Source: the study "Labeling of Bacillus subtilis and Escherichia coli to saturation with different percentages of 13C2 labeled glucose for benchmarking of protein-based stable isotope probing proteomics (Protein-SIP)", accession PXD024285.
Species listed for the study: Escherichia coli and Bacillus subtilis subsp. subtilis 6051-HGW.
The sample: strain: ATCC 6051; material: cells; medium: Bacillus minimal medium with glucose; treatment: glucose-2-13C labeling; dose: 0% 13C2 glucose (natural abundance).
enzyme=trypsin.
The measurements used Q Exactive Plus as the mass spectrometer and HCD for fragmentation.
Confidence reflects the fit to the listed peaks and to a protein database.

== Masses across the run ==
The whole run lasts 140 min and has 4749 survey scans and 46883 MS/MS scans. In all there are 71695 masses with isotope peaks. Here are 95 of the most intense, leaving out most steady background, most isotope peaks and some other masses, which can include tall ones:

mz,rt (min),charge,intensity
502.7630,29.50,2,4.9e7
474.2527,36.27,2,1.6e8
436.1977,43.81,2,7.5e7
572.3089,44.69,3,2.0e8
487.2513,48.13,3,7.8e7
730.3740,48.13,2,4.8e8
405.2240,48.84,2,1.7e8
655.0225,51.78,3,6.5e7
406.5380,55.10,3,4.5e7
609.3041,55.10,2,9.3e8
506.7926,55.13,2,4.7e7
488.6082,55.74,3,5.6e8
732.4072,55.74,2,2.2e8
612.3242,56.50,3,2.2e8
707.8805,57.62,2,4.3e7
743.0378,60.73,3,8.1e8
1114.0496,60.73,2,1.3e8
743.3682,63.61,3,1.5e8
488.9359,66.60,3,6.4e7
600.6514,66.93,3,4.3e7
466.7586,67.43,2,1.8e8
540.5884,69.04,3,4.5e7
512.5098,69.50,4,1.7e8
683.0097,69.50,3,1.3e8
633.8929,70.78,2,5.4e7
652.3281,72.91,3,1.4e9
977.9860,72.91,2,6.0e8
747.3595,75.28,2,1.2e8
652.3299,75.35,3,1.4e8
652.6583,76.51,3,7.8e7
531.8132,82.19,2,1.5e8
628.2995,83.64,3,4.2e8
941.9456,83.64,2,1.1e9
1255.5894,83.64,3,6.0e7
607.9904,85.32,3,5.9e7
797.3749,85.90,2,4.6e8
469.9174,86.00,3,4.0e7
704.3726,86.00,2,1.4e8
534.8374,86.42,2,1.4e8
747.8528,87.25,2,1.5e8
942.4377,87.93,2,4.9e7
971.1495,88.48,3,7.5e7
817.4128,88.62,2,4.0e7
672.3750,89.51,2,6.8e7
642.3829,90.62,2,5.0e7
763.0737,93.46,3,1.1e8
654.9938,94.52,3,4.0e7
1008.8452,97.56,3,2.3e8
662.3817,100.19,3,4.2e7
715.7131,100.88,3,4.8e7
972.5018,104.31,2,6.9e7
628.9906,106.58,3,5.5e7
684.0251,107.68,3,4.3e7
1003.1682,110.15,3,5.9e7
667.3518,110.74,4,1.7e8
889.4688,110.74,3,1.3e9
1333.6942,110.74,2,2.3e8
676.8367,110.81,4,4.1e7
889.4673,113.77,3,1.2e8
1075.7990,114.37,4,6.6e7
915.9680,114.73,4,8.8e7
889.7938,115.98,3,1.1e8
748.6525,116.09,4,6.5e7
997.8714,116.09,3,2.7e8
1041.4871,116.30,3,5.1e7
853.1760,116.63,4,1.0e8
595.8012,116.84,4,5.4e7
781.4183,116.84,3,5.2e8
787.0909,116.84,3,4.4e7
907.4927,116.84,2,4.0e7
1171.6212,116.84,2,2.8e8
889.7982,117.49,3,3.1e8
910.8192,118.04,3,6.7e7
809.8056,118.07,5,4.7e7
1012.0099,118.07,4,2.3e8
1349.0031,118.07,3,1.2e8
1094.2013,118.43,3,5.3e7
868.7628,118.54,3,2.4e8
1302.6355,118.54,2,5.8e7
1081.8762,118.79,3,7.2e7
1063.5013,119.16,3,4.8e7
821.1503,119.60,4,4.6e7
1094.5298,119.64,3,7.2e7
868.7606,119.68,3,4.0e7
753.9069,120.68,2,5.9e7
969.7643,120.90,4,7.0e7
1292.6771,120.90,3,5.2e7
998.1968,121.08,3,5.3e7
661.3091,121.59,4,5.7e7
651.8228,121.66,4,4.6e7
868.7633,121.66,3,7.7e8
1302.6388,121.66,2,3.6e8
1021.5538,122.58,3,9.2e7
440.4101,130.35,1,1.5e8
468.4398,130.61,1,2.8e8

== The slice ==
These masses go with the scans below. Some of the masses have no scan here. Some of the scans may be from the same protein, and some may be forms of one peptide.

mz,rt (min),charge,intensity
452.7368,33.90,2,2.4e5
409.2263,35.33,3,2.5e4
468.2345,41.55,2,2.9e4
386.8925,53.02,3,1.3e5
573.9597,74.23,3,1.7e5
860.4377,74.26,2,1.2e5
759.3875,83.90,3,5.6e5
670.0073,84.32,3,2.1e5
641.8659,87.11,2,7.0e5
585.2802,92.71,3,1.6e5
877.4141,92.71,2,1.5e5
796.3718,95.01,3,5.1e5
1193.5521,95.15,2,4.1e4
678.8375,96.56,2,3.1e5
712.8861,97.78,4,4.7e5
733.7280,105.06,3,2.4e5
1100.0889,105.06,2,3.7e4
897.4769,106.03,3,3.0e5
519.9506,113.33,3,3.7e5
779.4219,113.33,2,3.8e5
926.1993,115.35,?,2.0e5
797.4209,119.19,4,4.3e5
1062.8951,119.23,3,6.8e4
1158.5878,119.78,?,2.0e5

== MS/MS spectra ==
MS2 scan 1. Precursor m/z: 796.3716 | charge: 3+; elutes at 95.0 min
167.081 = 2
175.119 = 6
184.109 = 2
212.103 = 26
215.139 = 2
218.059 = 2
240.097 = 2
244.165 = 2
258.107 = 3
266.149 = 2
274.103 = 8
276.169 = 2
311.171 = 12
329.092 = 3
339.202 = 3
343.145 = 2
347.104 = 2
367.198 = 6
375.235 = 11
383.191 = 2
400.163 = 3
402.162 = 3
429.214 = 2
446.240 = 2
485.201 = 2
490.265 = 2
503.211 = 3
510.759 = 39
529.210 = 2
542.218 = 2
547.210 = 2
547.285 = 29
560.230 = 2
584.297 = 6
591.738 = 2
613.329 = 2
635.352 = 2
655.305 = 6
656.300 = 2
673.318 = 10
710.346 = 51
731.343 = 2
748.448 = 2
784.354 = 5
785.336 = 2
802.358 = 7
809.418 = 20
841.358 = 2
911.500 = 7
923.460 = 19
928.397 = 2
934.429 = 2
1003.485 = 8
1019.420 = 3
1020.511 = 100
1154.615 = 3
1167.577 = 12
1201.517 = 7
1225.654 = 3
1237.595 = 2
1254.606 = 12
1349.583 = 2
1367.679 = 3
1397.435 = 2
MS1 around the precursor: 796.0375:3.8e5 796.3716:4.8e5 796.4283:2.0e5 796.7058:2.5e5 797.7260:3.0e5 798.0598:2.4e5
Top hit: SGEQTGIEGC(+57.02)LSFPNVYGDVTR at M+1
Match confidence: 0.99
Alternatives: none found
Protein: Peptide deformylase 1 (defA, P94462)
Ions assigned: 175.119 y1+, 276.169 y2+, 375.235 y3+, 490.265 y4+, 547.285 y5+, 710.346 y6+, 809.418 y7+, 923.460 y8+, 1020.511 y9+, 510.759 y9++, 1167.577 y10+, 584.297 y10++, 1254.606 y11+, 1367.679 y12+, 274.103 b3+, 402.162 b4+, 503.211 b5+, 560.230 b6+, 673.318 b7+, 802.358 b8+, 1019.420 b10+, 1003.485 y9-NH3+, 1237.595 y11-NH3+, 485.201 b5-H2O+, 542.218 b6-H2O+, 655.305 b7-H2O+, 784.354 b8-H2O+, 785.336 b8-NH3+, 841.358 b9-H2O+, 1201.517 b12-H2O+, 1349.583 b13-NH3+, 184.109 int. PN-CO, 212.103 int. PN, 218.059 int. GC(+57.02), 240.097 int. EQ-H2O, 258.107 int. EQ, 311.171 int. PNV, 329.092 int. EGC(+57.02)-H2O, 347.104 int. EGC(+57.02)

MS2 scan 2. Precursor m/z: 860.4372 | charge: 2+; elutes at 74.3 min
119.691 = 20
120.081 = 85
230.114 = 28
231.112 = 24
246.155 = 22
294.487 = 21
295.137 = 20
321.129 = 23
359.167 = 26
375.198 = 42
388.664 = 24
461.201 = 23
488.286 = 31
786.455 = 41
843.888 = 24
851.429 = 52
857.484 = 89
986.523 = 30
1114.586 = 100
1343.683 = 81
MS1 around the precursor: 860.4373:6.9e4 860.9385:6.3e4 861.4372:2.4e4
Top hit: QTFTQQEAANIIEAR
Match confidence: 0.99
Alternatives: none found
Protein: Cell division protein FtsA (ftsA, P28264)
Ions assigned: 246.155 y2+, 375.198 y3+, 488.286 y4+, 786.455 y7+, 857.484 y8+, 986.523 y9+, 1114.586 y10+, 1343.683 y12+, 230.114 b2+, 359.167 b3-H2O+, 461.201 b4-NH3+, 851.429 parent-H2O++, 120.081 immonium F

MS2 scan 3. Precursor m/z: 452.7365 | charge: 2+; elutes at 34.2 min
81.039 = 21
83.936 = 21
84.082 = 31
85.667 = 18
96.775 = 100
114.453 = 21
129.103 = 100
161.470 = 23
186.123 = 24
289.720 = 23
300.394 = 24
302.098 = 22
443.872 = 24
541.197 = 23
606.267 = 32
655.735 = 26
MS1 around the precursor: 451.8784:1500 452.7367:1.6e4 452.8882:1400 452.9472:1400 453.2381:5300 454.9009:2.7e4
Top hit: KGAC(+57.02)EAIR
Match confidence: 0.25
Alternatives: none found
Protein: Probable prophage lysozyme (rrrQ, P76159, Escherichia coli), if the peptide is right
Ions assigned: 186.123 b2+, 84.082 immonium K-NH3

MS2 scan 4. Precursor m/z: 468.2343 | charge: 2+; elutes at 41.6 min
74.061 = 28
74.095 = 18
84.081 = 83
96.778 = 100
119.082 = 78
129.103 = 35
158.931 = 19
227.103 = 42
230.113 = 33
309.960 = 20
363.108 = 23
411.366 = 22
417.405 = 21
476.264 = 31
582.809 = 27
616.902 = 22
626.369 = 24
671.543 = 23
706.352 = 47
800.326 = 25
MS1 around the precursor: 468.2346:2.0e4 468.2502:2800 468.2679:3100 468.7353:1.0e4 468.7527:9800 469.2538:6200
Top hit: TQTEGMLR
Match confidence: 0.90
Alternatives: none found
Protein: Probable N-acetyl-alpha-D-glucosaminyl L-malate deacetylase 2 (bshB2, O31857)
Ions assigned: 476.264 y4+, 706.352 y6+, 230.113 b2+, 74.061 a1+

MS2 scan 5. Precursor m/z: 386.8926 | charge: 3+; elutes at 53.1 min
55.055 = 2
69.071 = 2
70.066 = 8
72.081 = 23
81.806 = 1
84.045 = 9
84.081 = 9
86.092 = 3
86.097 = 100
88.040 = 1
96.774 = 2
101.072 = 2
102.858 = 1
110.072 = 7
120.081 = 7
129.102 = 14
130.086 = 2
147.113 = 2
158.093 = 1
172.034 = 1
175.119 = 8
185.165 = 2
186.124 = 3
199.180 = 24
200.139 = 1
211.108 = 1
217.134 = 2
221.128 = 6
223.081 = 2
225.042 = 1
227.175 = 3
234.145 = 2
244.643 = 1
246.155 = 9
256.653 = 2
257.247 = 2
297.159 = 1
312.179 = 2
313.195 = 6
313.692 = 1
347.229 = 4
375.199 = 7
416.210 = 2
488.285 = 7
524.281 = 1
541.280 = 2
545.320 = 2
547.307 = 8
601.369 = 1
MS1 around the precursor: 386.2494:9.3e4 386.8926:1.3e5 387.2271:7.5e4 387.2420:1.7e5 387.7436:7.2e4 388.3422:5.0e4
Top hit: QGKPFILEAR
Match confidence: 0.99
Alternatives: none found
Protein: Peptide deformylase 1 (defA, P94462)
Ions assigned: 175.119 y1+, 246.155 y2+, 375.199 y3+, 488.285 y4+, 244.643 y4++, 601.369 y5+, 297.159 b3-NH3+, 541.280 b5-NH3+, 101.072 a1+, 158.093 a2+, 186.124 int. GK, 199.180 int. IL-CO, 227.175 int. IL, 70.066 immonium P, 84.045 immonium E-H2O, 84.081 immonium K-NH3, 86.097 immonium L/I, 120.081 immonium F

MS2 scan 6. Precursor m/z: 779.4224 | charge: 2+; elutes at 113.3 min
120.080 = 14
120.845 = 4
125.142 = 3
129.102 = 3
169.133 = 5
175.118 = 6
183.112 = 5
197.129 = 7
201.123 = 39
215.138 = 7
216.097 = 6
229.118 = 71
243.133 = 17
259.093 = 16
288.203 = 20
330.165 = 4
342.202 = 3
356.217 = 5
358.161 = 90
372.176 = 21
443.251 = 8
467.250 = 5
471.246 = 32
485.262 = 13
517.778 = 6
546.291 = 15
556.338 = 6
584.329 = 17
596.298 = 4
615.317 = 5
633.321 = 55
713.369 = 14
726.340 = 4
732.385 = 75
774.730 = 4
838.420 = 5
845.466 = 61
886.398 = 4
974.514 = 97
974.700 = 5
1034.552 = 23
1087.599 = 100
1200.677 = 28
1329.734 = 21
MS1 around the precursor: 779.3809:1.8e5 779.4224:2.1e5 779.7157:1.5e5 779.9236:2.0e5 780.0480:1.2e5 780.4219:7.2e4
Top hit: VEEILEIVSEELR
Match confidence: 0.99
Alternatives: none found
Protein: Cell division protein FtsA (ftsA, P28264)
Ions assigned: 175.118 y1+, 288.203 y2+, 546.291 y4+, 633.321 y5+, 732.385 y6+, 845.466 y7+, 974.514 y8+, 1087.599 y9+, 1200.677 y10+, 1329.734 y11+, 229.118 b2+, 358.161 b3+, 471.246 b4+, 584.329 b5+, 713.369 b6+, 615.317 y5-H2O+, 201.123 a2+, 330.165 a3+, 443.251 a4+, 556.338 a5+, 215.138 int. EI-CO, 243.133 int. EI, 259.093 int. EE, 342.202 int. EIV, 356.217 int. EIL, 372.176 int. EEI, 485.262 int. EEIL

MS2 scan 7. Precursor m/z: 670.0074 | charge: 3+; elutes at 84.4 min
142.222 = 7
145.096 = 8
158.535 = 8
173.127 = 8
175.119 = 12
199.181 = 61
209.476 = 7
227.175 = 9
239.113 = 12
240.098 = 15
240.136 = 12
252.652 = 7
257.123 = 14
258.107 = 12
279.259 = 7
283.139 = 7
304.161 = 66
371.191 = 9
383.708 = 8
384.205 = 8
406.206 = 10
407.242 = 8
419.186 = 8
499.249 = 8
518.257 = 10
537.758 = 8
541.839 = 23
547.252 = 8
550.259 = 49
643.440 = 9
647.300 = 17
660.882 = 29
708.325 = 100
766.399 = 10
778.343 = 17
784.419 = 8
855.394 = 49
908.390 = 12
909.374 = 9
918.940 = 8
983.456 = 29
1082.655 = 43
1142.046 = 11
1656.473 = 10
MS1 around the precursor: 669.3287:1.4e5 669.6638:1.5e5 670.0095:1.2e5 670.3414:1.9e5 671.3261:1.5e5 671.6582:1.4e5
Top hit: LIDAAQTALQQFGTGSSGSR
Match confidence: 0.90
Alternatives: none found
Protein: 8-amino-7-oxononanoate synthase 2 (bioF, P53556)
Ions assigned: 175.119 y1+, 406.206 y4+, 550.259 y6+, 708.325 y8+, 855.394 y9+, 983.456 y10+, 227.175 b2+, 784.419 b8+, 547.252 y11-H2O++, 766.399 b8-H2O+, 199.181 a2+, 257.123 int. QQ, 258.107 int. DAA, 371.191 int. IDAA
Another precursor seems to contribute: GSITLDGKDVLEMEVDER (3+, m/z 669.33): 304.161 y2+, 419.186 y3+, 518.257 y4+, 647.300 y5+, 778.343 y6+

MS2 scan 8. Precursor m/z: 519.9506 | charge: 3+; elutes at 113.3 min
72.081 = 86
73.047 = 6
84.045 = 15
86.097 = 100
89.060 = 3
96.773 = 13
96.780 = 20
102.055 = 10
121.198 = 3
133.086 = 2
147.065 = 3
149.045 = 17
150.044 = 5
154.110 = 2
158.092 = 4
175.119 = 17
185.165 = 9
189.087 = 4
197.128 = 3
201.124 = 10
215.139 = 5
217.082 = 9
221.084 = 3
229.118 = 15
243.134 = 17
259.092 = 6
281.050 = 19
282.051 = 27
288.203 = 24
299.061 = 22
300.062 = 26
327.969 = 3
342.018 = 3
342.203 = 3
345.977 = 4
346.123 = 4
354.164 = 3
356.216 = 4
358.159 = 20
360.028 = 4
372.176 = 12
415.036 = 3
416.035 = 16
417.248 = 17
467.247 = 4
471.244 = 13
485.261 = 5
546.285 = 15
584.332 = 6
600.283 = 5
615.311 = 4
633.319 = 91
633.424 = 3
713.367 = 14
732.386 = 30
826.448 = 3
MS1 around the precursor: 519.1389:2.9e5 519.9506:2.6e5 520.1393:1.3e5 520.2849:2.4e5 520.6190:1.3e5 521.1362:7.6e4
Same neutral mass as scan 6, at another charge and at about the same time. Recurring here: that scan's b4+, b5+, b6+, y1+, y2+, y4+, y5+ and y6+.
Top hit: VEEILEIVSEELR
Match confidence: 0.99
Alternatives: none found
Protein: Cell division protein FtsA (ftsA, P28264)
Ions assigned: 175.119 y1+, 288.203 y2+, 417.248 y3+, 546.285 y4+, 633.319 y5+, 732.386 y6+, 229.118 b2+, 358.159 b3+, 471.244 b4+, 584.332 b5+, 713.367 b6+, 826.448 b7+, 158.092 y1-NH3+, 615.311 y5-H2O+, 201.124 a2+, 189.087 int. SE-CO, 215.139 int. EI-CO, 217.082 int. SE, 243.134 int. EI, 259.092 int. EE, 342.203 int. EIV, 346.123 int. SEE, 354.164 int. EEI-H2O, 356.216 int. EIL, 372.176 int. EEI, 485.261 int. EEIL, 72.081 immonium V, 84.045 immonium E-H2O, 86.097 immonium L/I, 102.055 immonium E

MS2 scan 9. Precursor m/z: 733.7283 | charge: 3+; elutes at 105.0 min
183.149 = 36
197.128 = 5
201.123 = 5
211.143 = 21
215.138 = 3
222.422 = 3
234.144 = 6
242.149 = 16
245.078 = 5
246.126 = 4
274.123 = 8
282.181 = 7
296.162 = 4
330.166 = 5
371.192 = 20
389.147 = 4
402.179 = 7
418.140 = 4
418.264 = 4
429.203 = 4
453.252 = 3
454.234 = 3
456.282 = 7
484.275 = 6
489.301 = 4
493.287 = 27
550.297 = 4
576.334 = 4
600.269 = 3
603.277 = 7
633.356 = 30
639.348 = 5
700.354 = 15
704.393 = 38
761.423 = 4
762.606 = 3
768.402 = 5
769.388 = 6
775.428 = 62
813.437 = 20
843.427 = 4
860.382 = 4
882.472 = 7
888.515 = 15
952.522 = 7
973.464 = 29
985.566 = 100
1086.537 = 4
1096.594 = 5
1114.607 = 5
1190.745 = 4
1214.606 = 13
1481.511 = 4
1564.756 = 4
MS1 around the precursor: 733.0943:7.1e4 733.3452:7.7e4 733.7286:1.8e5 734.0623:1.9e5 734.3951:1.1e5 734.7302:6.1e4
Top hit: AGIEITDIC(+57.02)LQPLAAGSAALSK
Match confidence: 0.99
Alternatives: none found
Protein: Cell division protein FtsA (ftsA, P28264)
Ions assigned: 234.144 y2+, 418.264 y4+, 489.301 y5+, 576.334 y6+, 633.356 y7+, 704.393 y8+, 775.428 y9+, 888.515 y10+, 985.566 y11+, 493.287 y11++, 242.149 b3+, 371.192 b4+, 484.275 b5+, 700.354 b7+, 813.437 b8+, 973.464 b9+, 1086.537 b10+, 1214.606 b11+, 201.123 y4-NH3++, 1096.594 y12-NH3+, 456.282 a5+, 183.149 int. PL-CO, 197.128 int. IT-H2O, 211.143 int. PL, 215.138 int. IT, 246.126 int. IC(+57.02)-CO, 274.123 int. IC(+57.02), 282.181 int. PLA, 330.166 int. ITD, 389.147 int. DIC(+57.02), 402.179 int. C(+57.02)LQ

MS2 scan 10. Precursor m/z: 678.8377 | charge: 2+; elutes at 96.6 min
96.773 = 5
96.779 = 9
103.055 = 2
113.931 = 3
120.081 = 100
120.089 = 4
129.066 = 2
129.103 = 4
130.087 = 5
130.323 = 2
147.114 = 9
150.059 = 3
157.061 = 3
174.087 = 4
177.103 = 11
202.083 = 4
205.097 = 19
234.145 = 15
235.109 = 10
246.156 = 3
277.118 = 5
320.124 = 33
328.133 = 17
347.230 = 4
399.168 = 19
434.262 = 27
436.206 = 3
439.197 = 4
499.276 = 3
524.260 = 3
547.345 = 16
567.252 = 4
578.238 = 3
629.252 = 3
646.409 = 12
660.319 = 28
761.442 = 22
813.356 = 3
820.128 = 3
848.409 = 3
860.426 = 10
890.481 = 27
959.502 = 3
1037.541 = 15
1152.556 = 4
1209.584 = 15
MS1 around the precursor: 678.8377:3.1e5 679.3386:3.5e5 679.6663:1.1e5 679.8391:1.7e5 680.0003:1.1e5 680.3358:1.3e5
Top hit: FGDFEDVISLSK
Match confidence: 0.99
Alternatives: none found
Protein: Adapter protein MecA 1 (mecA, P37958)
Ions assigned: 147.114 y1+, 234.145 y2+, 347.230 y3+, 434.262 y4+, 547.345 y5+, 646.409 y6+, 761.442 y7+, 890.481 y8+, 1037.541 y9+, 1209.584 y11+, 205.097 b2+, 320.124 b3+, 129.103 y1-H2O+, 130.087 y1-NH3+, 177.103 a2+, 277.118 int. FE, 120.081 immonium F

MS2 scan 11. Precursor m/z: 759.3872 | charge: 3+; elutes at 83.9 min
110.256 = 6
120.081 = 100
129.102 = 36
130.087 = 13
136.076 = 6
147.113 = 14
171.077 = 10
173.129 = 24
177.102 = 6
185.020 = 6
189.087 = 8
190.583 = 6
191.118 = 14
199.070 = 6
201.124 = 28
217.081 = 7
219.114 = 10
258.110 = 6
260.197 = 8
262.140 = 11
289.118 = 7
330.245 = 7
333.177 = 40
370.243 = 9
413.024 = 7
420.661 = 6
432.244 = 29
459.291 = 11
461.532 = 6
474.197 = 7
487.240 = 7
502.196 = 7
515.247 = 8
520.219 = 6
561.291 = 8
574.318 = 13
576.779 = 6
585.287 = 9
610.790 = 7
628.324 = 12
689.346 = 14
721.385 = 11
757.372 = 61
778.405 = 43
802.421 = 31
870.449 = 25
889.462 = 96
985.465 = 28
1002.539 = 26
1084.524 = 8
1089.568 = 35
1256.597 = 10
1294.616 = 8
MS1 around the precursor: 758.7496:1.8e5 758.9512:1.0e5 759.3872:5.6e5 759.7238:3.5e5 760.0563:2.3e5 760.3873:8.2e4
Top hit: KAEDALEIDTTSLSIQEVADK
Match confidence: 0.99
Alternatives: none found
Protein: Cytidylate kinase (cmk, P38493)
Ions assigned: 147.113 y1+, 262.140 y2+, 333.177 y3+, 432.244 y4+, 561.291 y5+, 689.346 y6+, 802.421 y7+, 889.462 y8+, 1002.539 y9+, 1089.568 y10+, 515.247 b5+, 628.324 b6+, 757.372 b7+, 870.449 b8+, 985.465 b9+, 129.102 y1-H2O+, 130.087 y1-NH3+, 585.287 b11-H2O++, 1256.597 b12-H2O+, 171.077 int. TS-H2O, 173.129 int. SL-CO, 189.087 int. TS, 199.070 int. DT-H2O, 201.124 int. SL, 217.081 int. DT, 258.110 int. QE

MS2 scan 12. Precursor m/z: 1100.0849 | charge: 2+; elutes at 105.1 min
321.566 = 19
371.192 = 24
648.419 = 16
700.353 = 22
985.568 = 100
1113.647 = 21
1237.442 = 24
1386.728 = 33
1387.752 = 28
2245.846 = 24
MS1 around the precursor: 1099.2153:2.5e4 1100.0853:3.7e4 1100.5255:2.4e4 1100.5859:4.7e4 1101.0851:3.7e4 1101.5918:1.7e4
The same neutral mass as scan 9, in a different charge state and at about the same time. The peaks in common include that scan's b4+, b7+ and y11+.
Top hit: AGIEITDIC(+57.02)LQPLAAGSAALSK
Match confidence: 0.60
Alternatives: none found
Protein: Cell division protein FtsA (ftsA, P28264), if the peptide is right
Ions assigned: 985.568 y11+, 1386.728 y14+, 371.192 b4+, 700.353 b7+

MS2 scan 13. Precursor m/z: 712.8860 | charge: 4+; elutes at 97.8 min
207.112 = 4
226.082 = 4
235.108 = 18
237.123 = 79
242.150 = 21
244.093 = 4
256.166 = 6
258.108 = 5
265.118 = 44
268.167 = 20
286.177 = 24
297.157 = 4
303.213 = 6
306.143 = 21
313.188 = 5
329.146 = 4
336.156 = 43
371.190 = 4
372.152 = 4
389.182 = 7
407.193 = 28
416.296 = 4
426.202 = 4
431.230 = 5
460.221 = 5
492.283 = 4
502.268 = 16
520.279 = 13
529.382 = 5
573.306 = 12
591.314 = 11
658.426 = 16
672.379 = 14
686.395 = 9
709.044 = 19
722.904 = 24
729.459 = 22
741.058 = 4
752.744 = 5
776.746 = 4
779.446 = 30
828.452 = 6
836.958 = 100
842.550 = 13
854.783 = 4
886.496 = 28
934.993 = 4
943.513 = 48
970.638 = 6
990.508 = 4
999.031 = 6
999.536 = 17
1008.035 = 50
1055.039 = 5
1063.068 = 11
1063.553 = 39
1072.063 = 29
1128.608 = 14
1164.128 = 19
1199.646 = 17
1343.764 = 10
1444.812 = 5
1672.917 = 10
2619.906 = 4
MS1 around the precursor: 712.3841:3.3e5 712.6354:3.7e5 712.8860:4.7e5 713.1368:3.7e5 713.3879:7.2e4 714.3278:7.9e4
Top hit: AITYAALQENVDLTDEEKLAELLKR at M+2
Match confidence: 0.99
Alternatives: none found
Protein: Cytidylate kinase (cmk, P38493)
Ions assigned: 303.213 y2+, 416.296 y3+, 529.382 y4+, 658.426 y5+, 729.459 y6+, 842.550 y7+, 970.638 y8+, 1343.764 y11+, 672.379 y11++, 1444.812 y12+, 722.904 y12++, 779.446 y13++, 1672.917 y14+, 836.958 y14++, 886.496 y15++, 943.513 y16++, 1008.035 y17++, 1072.063 y18++, 1128.608 y19++, 752.744 y19+++, 1164.128 y20++, 1199.646 y21++, 286.177 b3+, 520.279 b5+, 591.314 b6+, 828.452 y14-NH3++, 934.993 y16-NH3++, 999.031 y17-H2O++, 999.536 y17-NH3++, 1063.068 y18-H2O++, 1063.553 y18-NH3++, 268.167 b3-H2O+, 431.230 b4-H2O+, 502.268 b5-H2O+, 573.306 b6-H2O+, 686.395 b7-H2O+, 492.283 a5+, 207.112 int. YA-CO, 226.082 int. EN-H2O, 235.108 int. YA, 237.123 int. TY-CO, 242.150 int. LQ, 244.093 int. EN, 256.166 int. AAL, 258.108 int. QE, 265.118 int. TY, 306.143 int. YAA, 313.188 int. ALQ, 329.146 int. NVD, 336.156 int. TYA, 371.190 int. LQE, 372.152 int. QEN, 407.193 int. TYAA

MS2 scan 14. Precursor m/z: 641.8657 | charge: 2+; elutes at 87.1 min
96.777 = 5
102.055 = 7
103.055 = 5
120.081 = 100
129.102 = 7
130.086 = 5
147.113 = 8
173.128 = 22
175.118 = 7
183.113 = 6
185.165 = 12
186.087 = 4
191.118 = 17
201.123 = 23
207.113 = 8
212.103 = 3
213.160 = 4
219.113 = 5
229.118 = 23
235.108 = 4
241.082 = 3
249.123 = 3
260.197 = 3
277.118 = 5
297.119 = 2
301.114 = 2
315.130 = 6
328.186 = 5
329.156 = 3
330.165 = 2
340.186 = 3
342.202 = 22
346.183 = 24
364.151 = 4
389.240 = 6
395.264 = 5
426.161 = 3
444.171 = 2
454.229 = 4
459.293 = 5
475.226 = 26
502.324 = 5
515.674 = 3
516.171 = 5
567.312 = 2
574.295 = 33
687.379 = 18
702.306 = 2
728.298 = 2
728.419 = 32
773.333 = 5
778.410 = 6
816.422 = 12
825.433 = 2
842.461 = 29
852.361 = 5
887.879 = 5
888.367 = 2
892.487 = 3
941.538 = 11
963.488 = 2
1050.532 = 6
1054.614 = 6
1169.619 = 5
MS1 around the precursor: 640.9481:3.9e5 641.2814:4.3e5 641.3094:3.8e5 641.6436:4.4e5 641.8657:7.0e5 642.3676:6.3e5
Top hit: IDLVNPEILEK
Match confidence: 0.98
Alternatives: none found
Protein: Peptide deformylase 1 (defA, P94462)
Ions assigned: 147.113 y1+, 389.240 y3+, 502.324 y4+, 728.419 y6+, 842.461 y7+, 941.538 y8+, 1054.614 y9+, 229.118 b2+, 342.202 b3+, 129.102 y1-H2O+, 130.086 y1-NH3+, 825.433 y7-NH3+, 201.123 a2+, 328.186 int. DLV, 340.186 int. PEI, 454.229 int. NPEI, 102.055 immonium E
Another precursor seems to contribute: SLEEGQEVSFEIVEGNR (3+, m/z 641.31): 175.118 y1+, 330.165 b3+, 346.183 y3+, 475.226 y4+, 574.295 y5+, 687.379 y6+, 773.333 b7+, 816.422 y7+, 963.488 y8+

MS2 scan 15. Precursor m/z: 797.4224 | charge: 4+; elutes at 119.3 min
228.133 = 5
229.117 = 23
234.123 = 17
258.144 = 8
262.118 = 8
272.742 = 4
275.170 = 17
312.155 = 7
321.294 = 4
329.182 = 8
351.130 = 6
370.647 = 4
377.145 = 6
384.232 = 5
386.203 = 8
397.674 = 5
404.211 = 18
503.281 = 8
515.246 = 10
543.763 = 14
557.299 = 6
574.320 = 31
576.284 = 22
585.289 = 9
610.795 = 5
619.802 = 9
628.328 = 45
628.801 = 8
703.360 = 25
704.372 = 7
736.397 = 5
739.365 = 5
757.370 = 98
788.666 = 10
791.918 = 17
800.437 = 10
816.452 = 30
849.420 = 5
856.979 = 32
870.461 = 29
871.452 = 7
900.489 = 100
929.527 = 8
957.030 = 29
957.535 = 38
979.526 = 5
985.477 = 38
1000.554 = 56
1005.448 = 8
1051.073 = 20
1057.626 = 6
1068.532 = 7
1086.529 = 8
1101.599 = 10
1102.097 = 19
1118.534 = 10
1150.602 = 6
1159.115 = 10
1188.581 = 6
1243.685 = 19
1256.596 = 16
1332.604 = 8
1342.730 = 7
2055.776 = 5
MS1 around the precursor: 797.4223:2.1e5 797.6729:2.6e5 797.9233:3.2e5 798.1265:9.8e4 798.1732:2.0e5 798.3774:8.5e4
Compared with scan 11, this peptide measures about 910.52 Da heavier. Recurring here: that scan's b5+, b6+, b7+, b8+ and b9+. Shifted by that mass: that scan's y1+ to 1057.626 (y9+ here), y3+ to 1243.685 (y11+ here).
Top hit: KAEDALEIDTTSLSIQEVADKILEAVEQK
Match confidence: 0.99
Alternatives: none found
Protein: Cytidylate kinase (cmk, P38493)
Ions assigned: 275.170 y2+, 404.211 y3+, 503.281 y4+, 574.320 y5+, 703.360 y6+, 816.452 y7+, 929.527 y8+, 1057.626 y9+, 1243.685 y11+, 736.397 y13++, 800.437 y14++, 856.979 y15++, 900.489 y16++, 957.030 y17++, 1000.554 y18++, 1051.073 y19++, 1101.599 y20++, 1159.115 y21++, 329.182 b3+, 515.246 b5+, 628.328 b6+, 757.370 b7+, 870.461 b8+, 985.477 b9+, 1086.529 b10+, 543.763 b10++, 258.144 y2-NH3+, 386.203 y3-H2O+, 557.299 y5-NH3+, 791.918 y14-NH3++, 1150.602 y21-NH3++, 312.155 b3-NH3+, 739.365 b7-H2O+, 1068.532 b10-H2O+, 585.289 b11-H2O++, 1256.596 b12-H2O+, 628.801 b12-H2O++, 849.420 b16-H2O++, 229.117 int. ID, 957.535 y17++ isotope, 1102.097 y20++ isotope

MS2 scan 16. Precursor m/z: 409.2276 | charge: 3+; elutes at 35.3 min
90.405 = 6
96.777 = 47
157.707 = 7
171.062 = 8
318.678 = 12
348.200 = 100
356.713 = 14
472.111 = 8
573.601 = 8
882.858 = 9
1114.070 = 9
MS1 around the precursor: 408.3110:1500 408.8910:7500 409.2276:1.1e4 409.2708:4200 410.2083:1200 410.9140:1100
Top hit: not identified

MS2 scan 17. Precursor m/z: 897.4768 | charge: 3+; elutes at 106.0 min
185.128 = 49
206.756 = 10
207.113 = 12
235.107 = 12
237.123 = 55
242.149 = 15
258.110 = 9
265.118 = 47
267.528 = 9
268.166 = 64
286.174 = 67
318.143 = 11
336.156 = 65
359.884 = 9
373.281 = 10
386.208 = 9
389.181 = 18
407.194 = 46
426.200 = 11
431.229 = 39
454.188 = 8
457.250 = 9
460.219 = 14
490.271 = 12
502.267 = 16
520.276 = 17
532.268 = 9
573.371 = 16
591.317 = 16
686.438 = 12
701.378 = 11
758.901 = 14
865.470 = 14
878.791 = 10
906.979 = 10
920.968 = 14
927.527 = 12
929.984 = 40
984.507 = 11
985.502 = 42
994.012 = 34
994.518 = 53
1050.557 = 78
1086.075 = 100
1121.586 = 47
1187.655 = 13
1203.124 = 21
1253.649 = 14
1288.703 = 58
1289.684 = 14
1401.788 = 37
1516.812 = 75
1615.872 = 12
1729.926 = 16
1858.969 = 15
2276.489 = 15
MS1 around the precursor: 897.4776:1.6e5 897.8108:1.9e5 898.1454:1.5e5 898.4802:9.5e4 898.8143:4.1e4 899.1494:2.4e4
Top hit: AITYAALQENVDLTDEEKLAELLK
Match confidence: 0.99
Alternatives: none found
Protein: Cytidylate kinase (cmk, P38493)
Ions assigned: 373.281 y3+, 573.371 y5+, 686.438 y6+, 1187.655 y10+, 1288.703 y11+, 1401.788 y12+, 1516.812 y13+, 758.901 y13++, 1615.872 y14+, 1729.926 y15+, 865.470 y15++, 1858.969 y16+, 929.984 y16++, 994.012 y17++, 1050.557 y18++, 1086.075 y19++, 1121.586 y20++, 1203.124 y21++, 1253.649 y22++, 185.128 b2+, 286.174 b3+, 520.276 b5+, 591.317 b6+, 920.968 y16-H2O++, 985.502 y17-NH3++, 268.166 b3-H2O+, 431.229 b4-H2O+, 502.267 b5-H2O+, 207.113 int. YA-CO, 235.107 int. YA, 237.123 int. TY-CO, 242.149 int. LQ, 258.110 int. QE, 265.118 int. TY, 318.143 int. TYA-H2O, 336.156 int. TYA, 407.194 int. TYAA, 994.518 y17++ isotope

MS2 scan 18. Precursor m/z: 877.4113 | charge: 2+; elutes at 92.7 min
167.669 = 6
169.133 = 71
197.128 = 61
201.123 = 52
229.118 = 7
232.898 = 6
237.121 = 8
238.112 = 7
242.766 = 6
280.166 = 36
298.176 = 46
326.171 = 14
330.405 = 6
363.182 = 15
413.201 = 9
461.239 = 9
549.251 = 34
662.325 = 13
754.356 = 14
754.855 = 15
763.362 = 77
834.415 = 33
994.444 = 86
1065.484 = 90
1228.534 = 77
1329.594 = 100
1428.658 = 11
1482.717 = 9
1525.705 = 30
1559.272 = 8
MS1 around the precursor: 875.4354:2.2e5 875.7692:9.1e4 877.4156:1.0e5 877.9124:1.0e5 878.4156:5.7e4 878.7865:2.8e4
Top hit: DIPVTYAC(+57.02)ATLGEMGR
Match confidence: 0.90
Alternatives: none found
Protein: Probable N-acetyl-alpha-D-glucosaminyl L-malate deacetylase 2 (bshB2, O31857)
Ions assigned: 363.182 y3+, 549.251 y5+, 662.325 y6+, 834.415 y8+, 994.444 y9+, 1065.484 y10+, 1228.534 y11+, 1329.594 y12+, 1428.658 y13+, 1525.705 y14+, 229.118 b2+, 326.171 b3+, 754.356 y14-H2O++, 754.855 y14-NH3++, 201.123 a2+, 298.176 a3+, 169.133 int. PV-CO, 197.128 int. PV, 461.239 int. PVTY

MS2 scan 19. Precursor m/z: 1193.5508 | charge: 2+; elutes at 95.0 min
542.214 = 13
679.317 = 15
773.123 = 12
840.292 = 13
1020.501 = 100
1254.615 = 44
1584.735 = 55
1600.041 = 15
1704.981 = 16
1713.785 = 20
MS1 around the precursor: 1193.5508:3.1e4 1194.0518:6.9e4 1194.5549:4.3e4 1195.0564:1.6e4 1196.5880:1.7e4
Top hit: SGEQTGIEGC(+57.02)LSFPNVYGDVTR
Match confidence: 0.60
Alternatives: none found
Protein: Peptide deformylase 1 (defA, P94462), if the peptide is right
Ions assigned: 1020.501 y9+, 1254.615 y11+, 1584.735 y14+, 1713.785 y15+, 542.214 b6-H2O+

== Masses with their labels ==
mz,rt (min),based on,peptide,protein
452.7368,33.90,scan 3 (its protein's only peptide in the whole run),KGAC(+57.02)EAIR (only a guess),"rrrQ, if the peptide is right (rests on one peptide)"
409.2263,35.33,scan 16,unassigned,-
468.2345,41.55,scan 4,TQTEGMLR,bshB2
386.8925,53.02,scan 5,QGKPFILEAR,defA
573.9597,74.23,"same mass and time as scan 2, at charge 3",QTFTQQEAANIIEAR,ftsA
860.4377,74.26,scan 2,QTFTQQEAANIIEAR,ftsA
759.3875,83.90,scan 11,KAEDALEIDTTSLSIQEVADK,cmk
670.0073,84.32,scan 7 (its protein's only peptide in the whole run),LIDAAQTALQQFGTGSSGSR,bioF (rests on one peptide)
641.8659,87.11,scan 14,IDLVNPEILEK,defA
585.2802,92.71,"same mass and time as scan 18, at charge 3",DIPVTYAC(+57.02)ATLGEMGR,bshB2
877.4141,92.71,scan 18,DIPVTYAC(+57.02)ATLGEMGR,bshB2
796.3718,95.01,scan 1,SGEQTGIEGC(+57.02)LSFPNVYGDVTR at M+1,defA
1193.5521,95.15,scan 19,SGEQTGIEGC(+57.02)LSFPNVYGDVTR (uncertain),"defA, if the peptide is right"
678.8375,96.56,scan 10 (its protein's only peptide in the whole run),FGDFEDVISLSK,mecA (rests on one peptide)
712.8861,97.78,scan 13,AITYAALQENVDLTDEEKLAELLKR at M+2,cmk
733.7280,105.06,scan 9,AGIEITDIC(+57.02)LQPLAAGSAALSK,ftsA
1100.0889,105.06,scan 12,AGIEITDIC(+57.02)LQPLAAGSAALSK (uncertain),"ftsA, if the peptide is right"
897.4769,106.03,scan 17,AITYAALQENVDLTDEEKLAELLK,cmk
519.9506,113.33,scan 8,VEEILEIVSEELR,ftsA
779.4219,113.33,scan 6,VEEILEIVSEELR,ftsA
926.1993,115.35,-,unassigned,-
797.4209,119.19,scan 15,KAEDALEIDTTSLSIQEVADKILEAVEQK,cmk
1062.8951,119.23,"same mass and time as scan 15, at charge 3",KAEDALEIDTTSLSIQEVADKILEAVEQK,cmk
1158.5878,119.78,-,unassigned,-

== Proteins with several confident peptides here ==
- Scans 1, 5 and 14: 3 peptides of Peptide deformylase 1 (defA, P94462). These scans cover residues 70-102 and 114-123 of its 160 residues. Scan 19 may belong here too.
- Scans 2, 6, 8 and 9: 3 peptides of Cell division protein FtsA (ftsA, P28264). These scans cover residues 176-197 and 284-311 of its 440 residues. Scan 12 may belong here too.
- Scans 4 and 18: 2 peptides of Probable N-acetyl-alpha-D-glucosaminyl L-malate deacetylase 2 (bshB2, O31857). These scans cover residues 30-45 and 185-192 of its 221 residues.
- Scans 11, 13, 15 and 17: 4 peptides of Cytidylate kinase (cmk, P38493). These scans cover residues 41-65 and 194-222 of its 224 residues.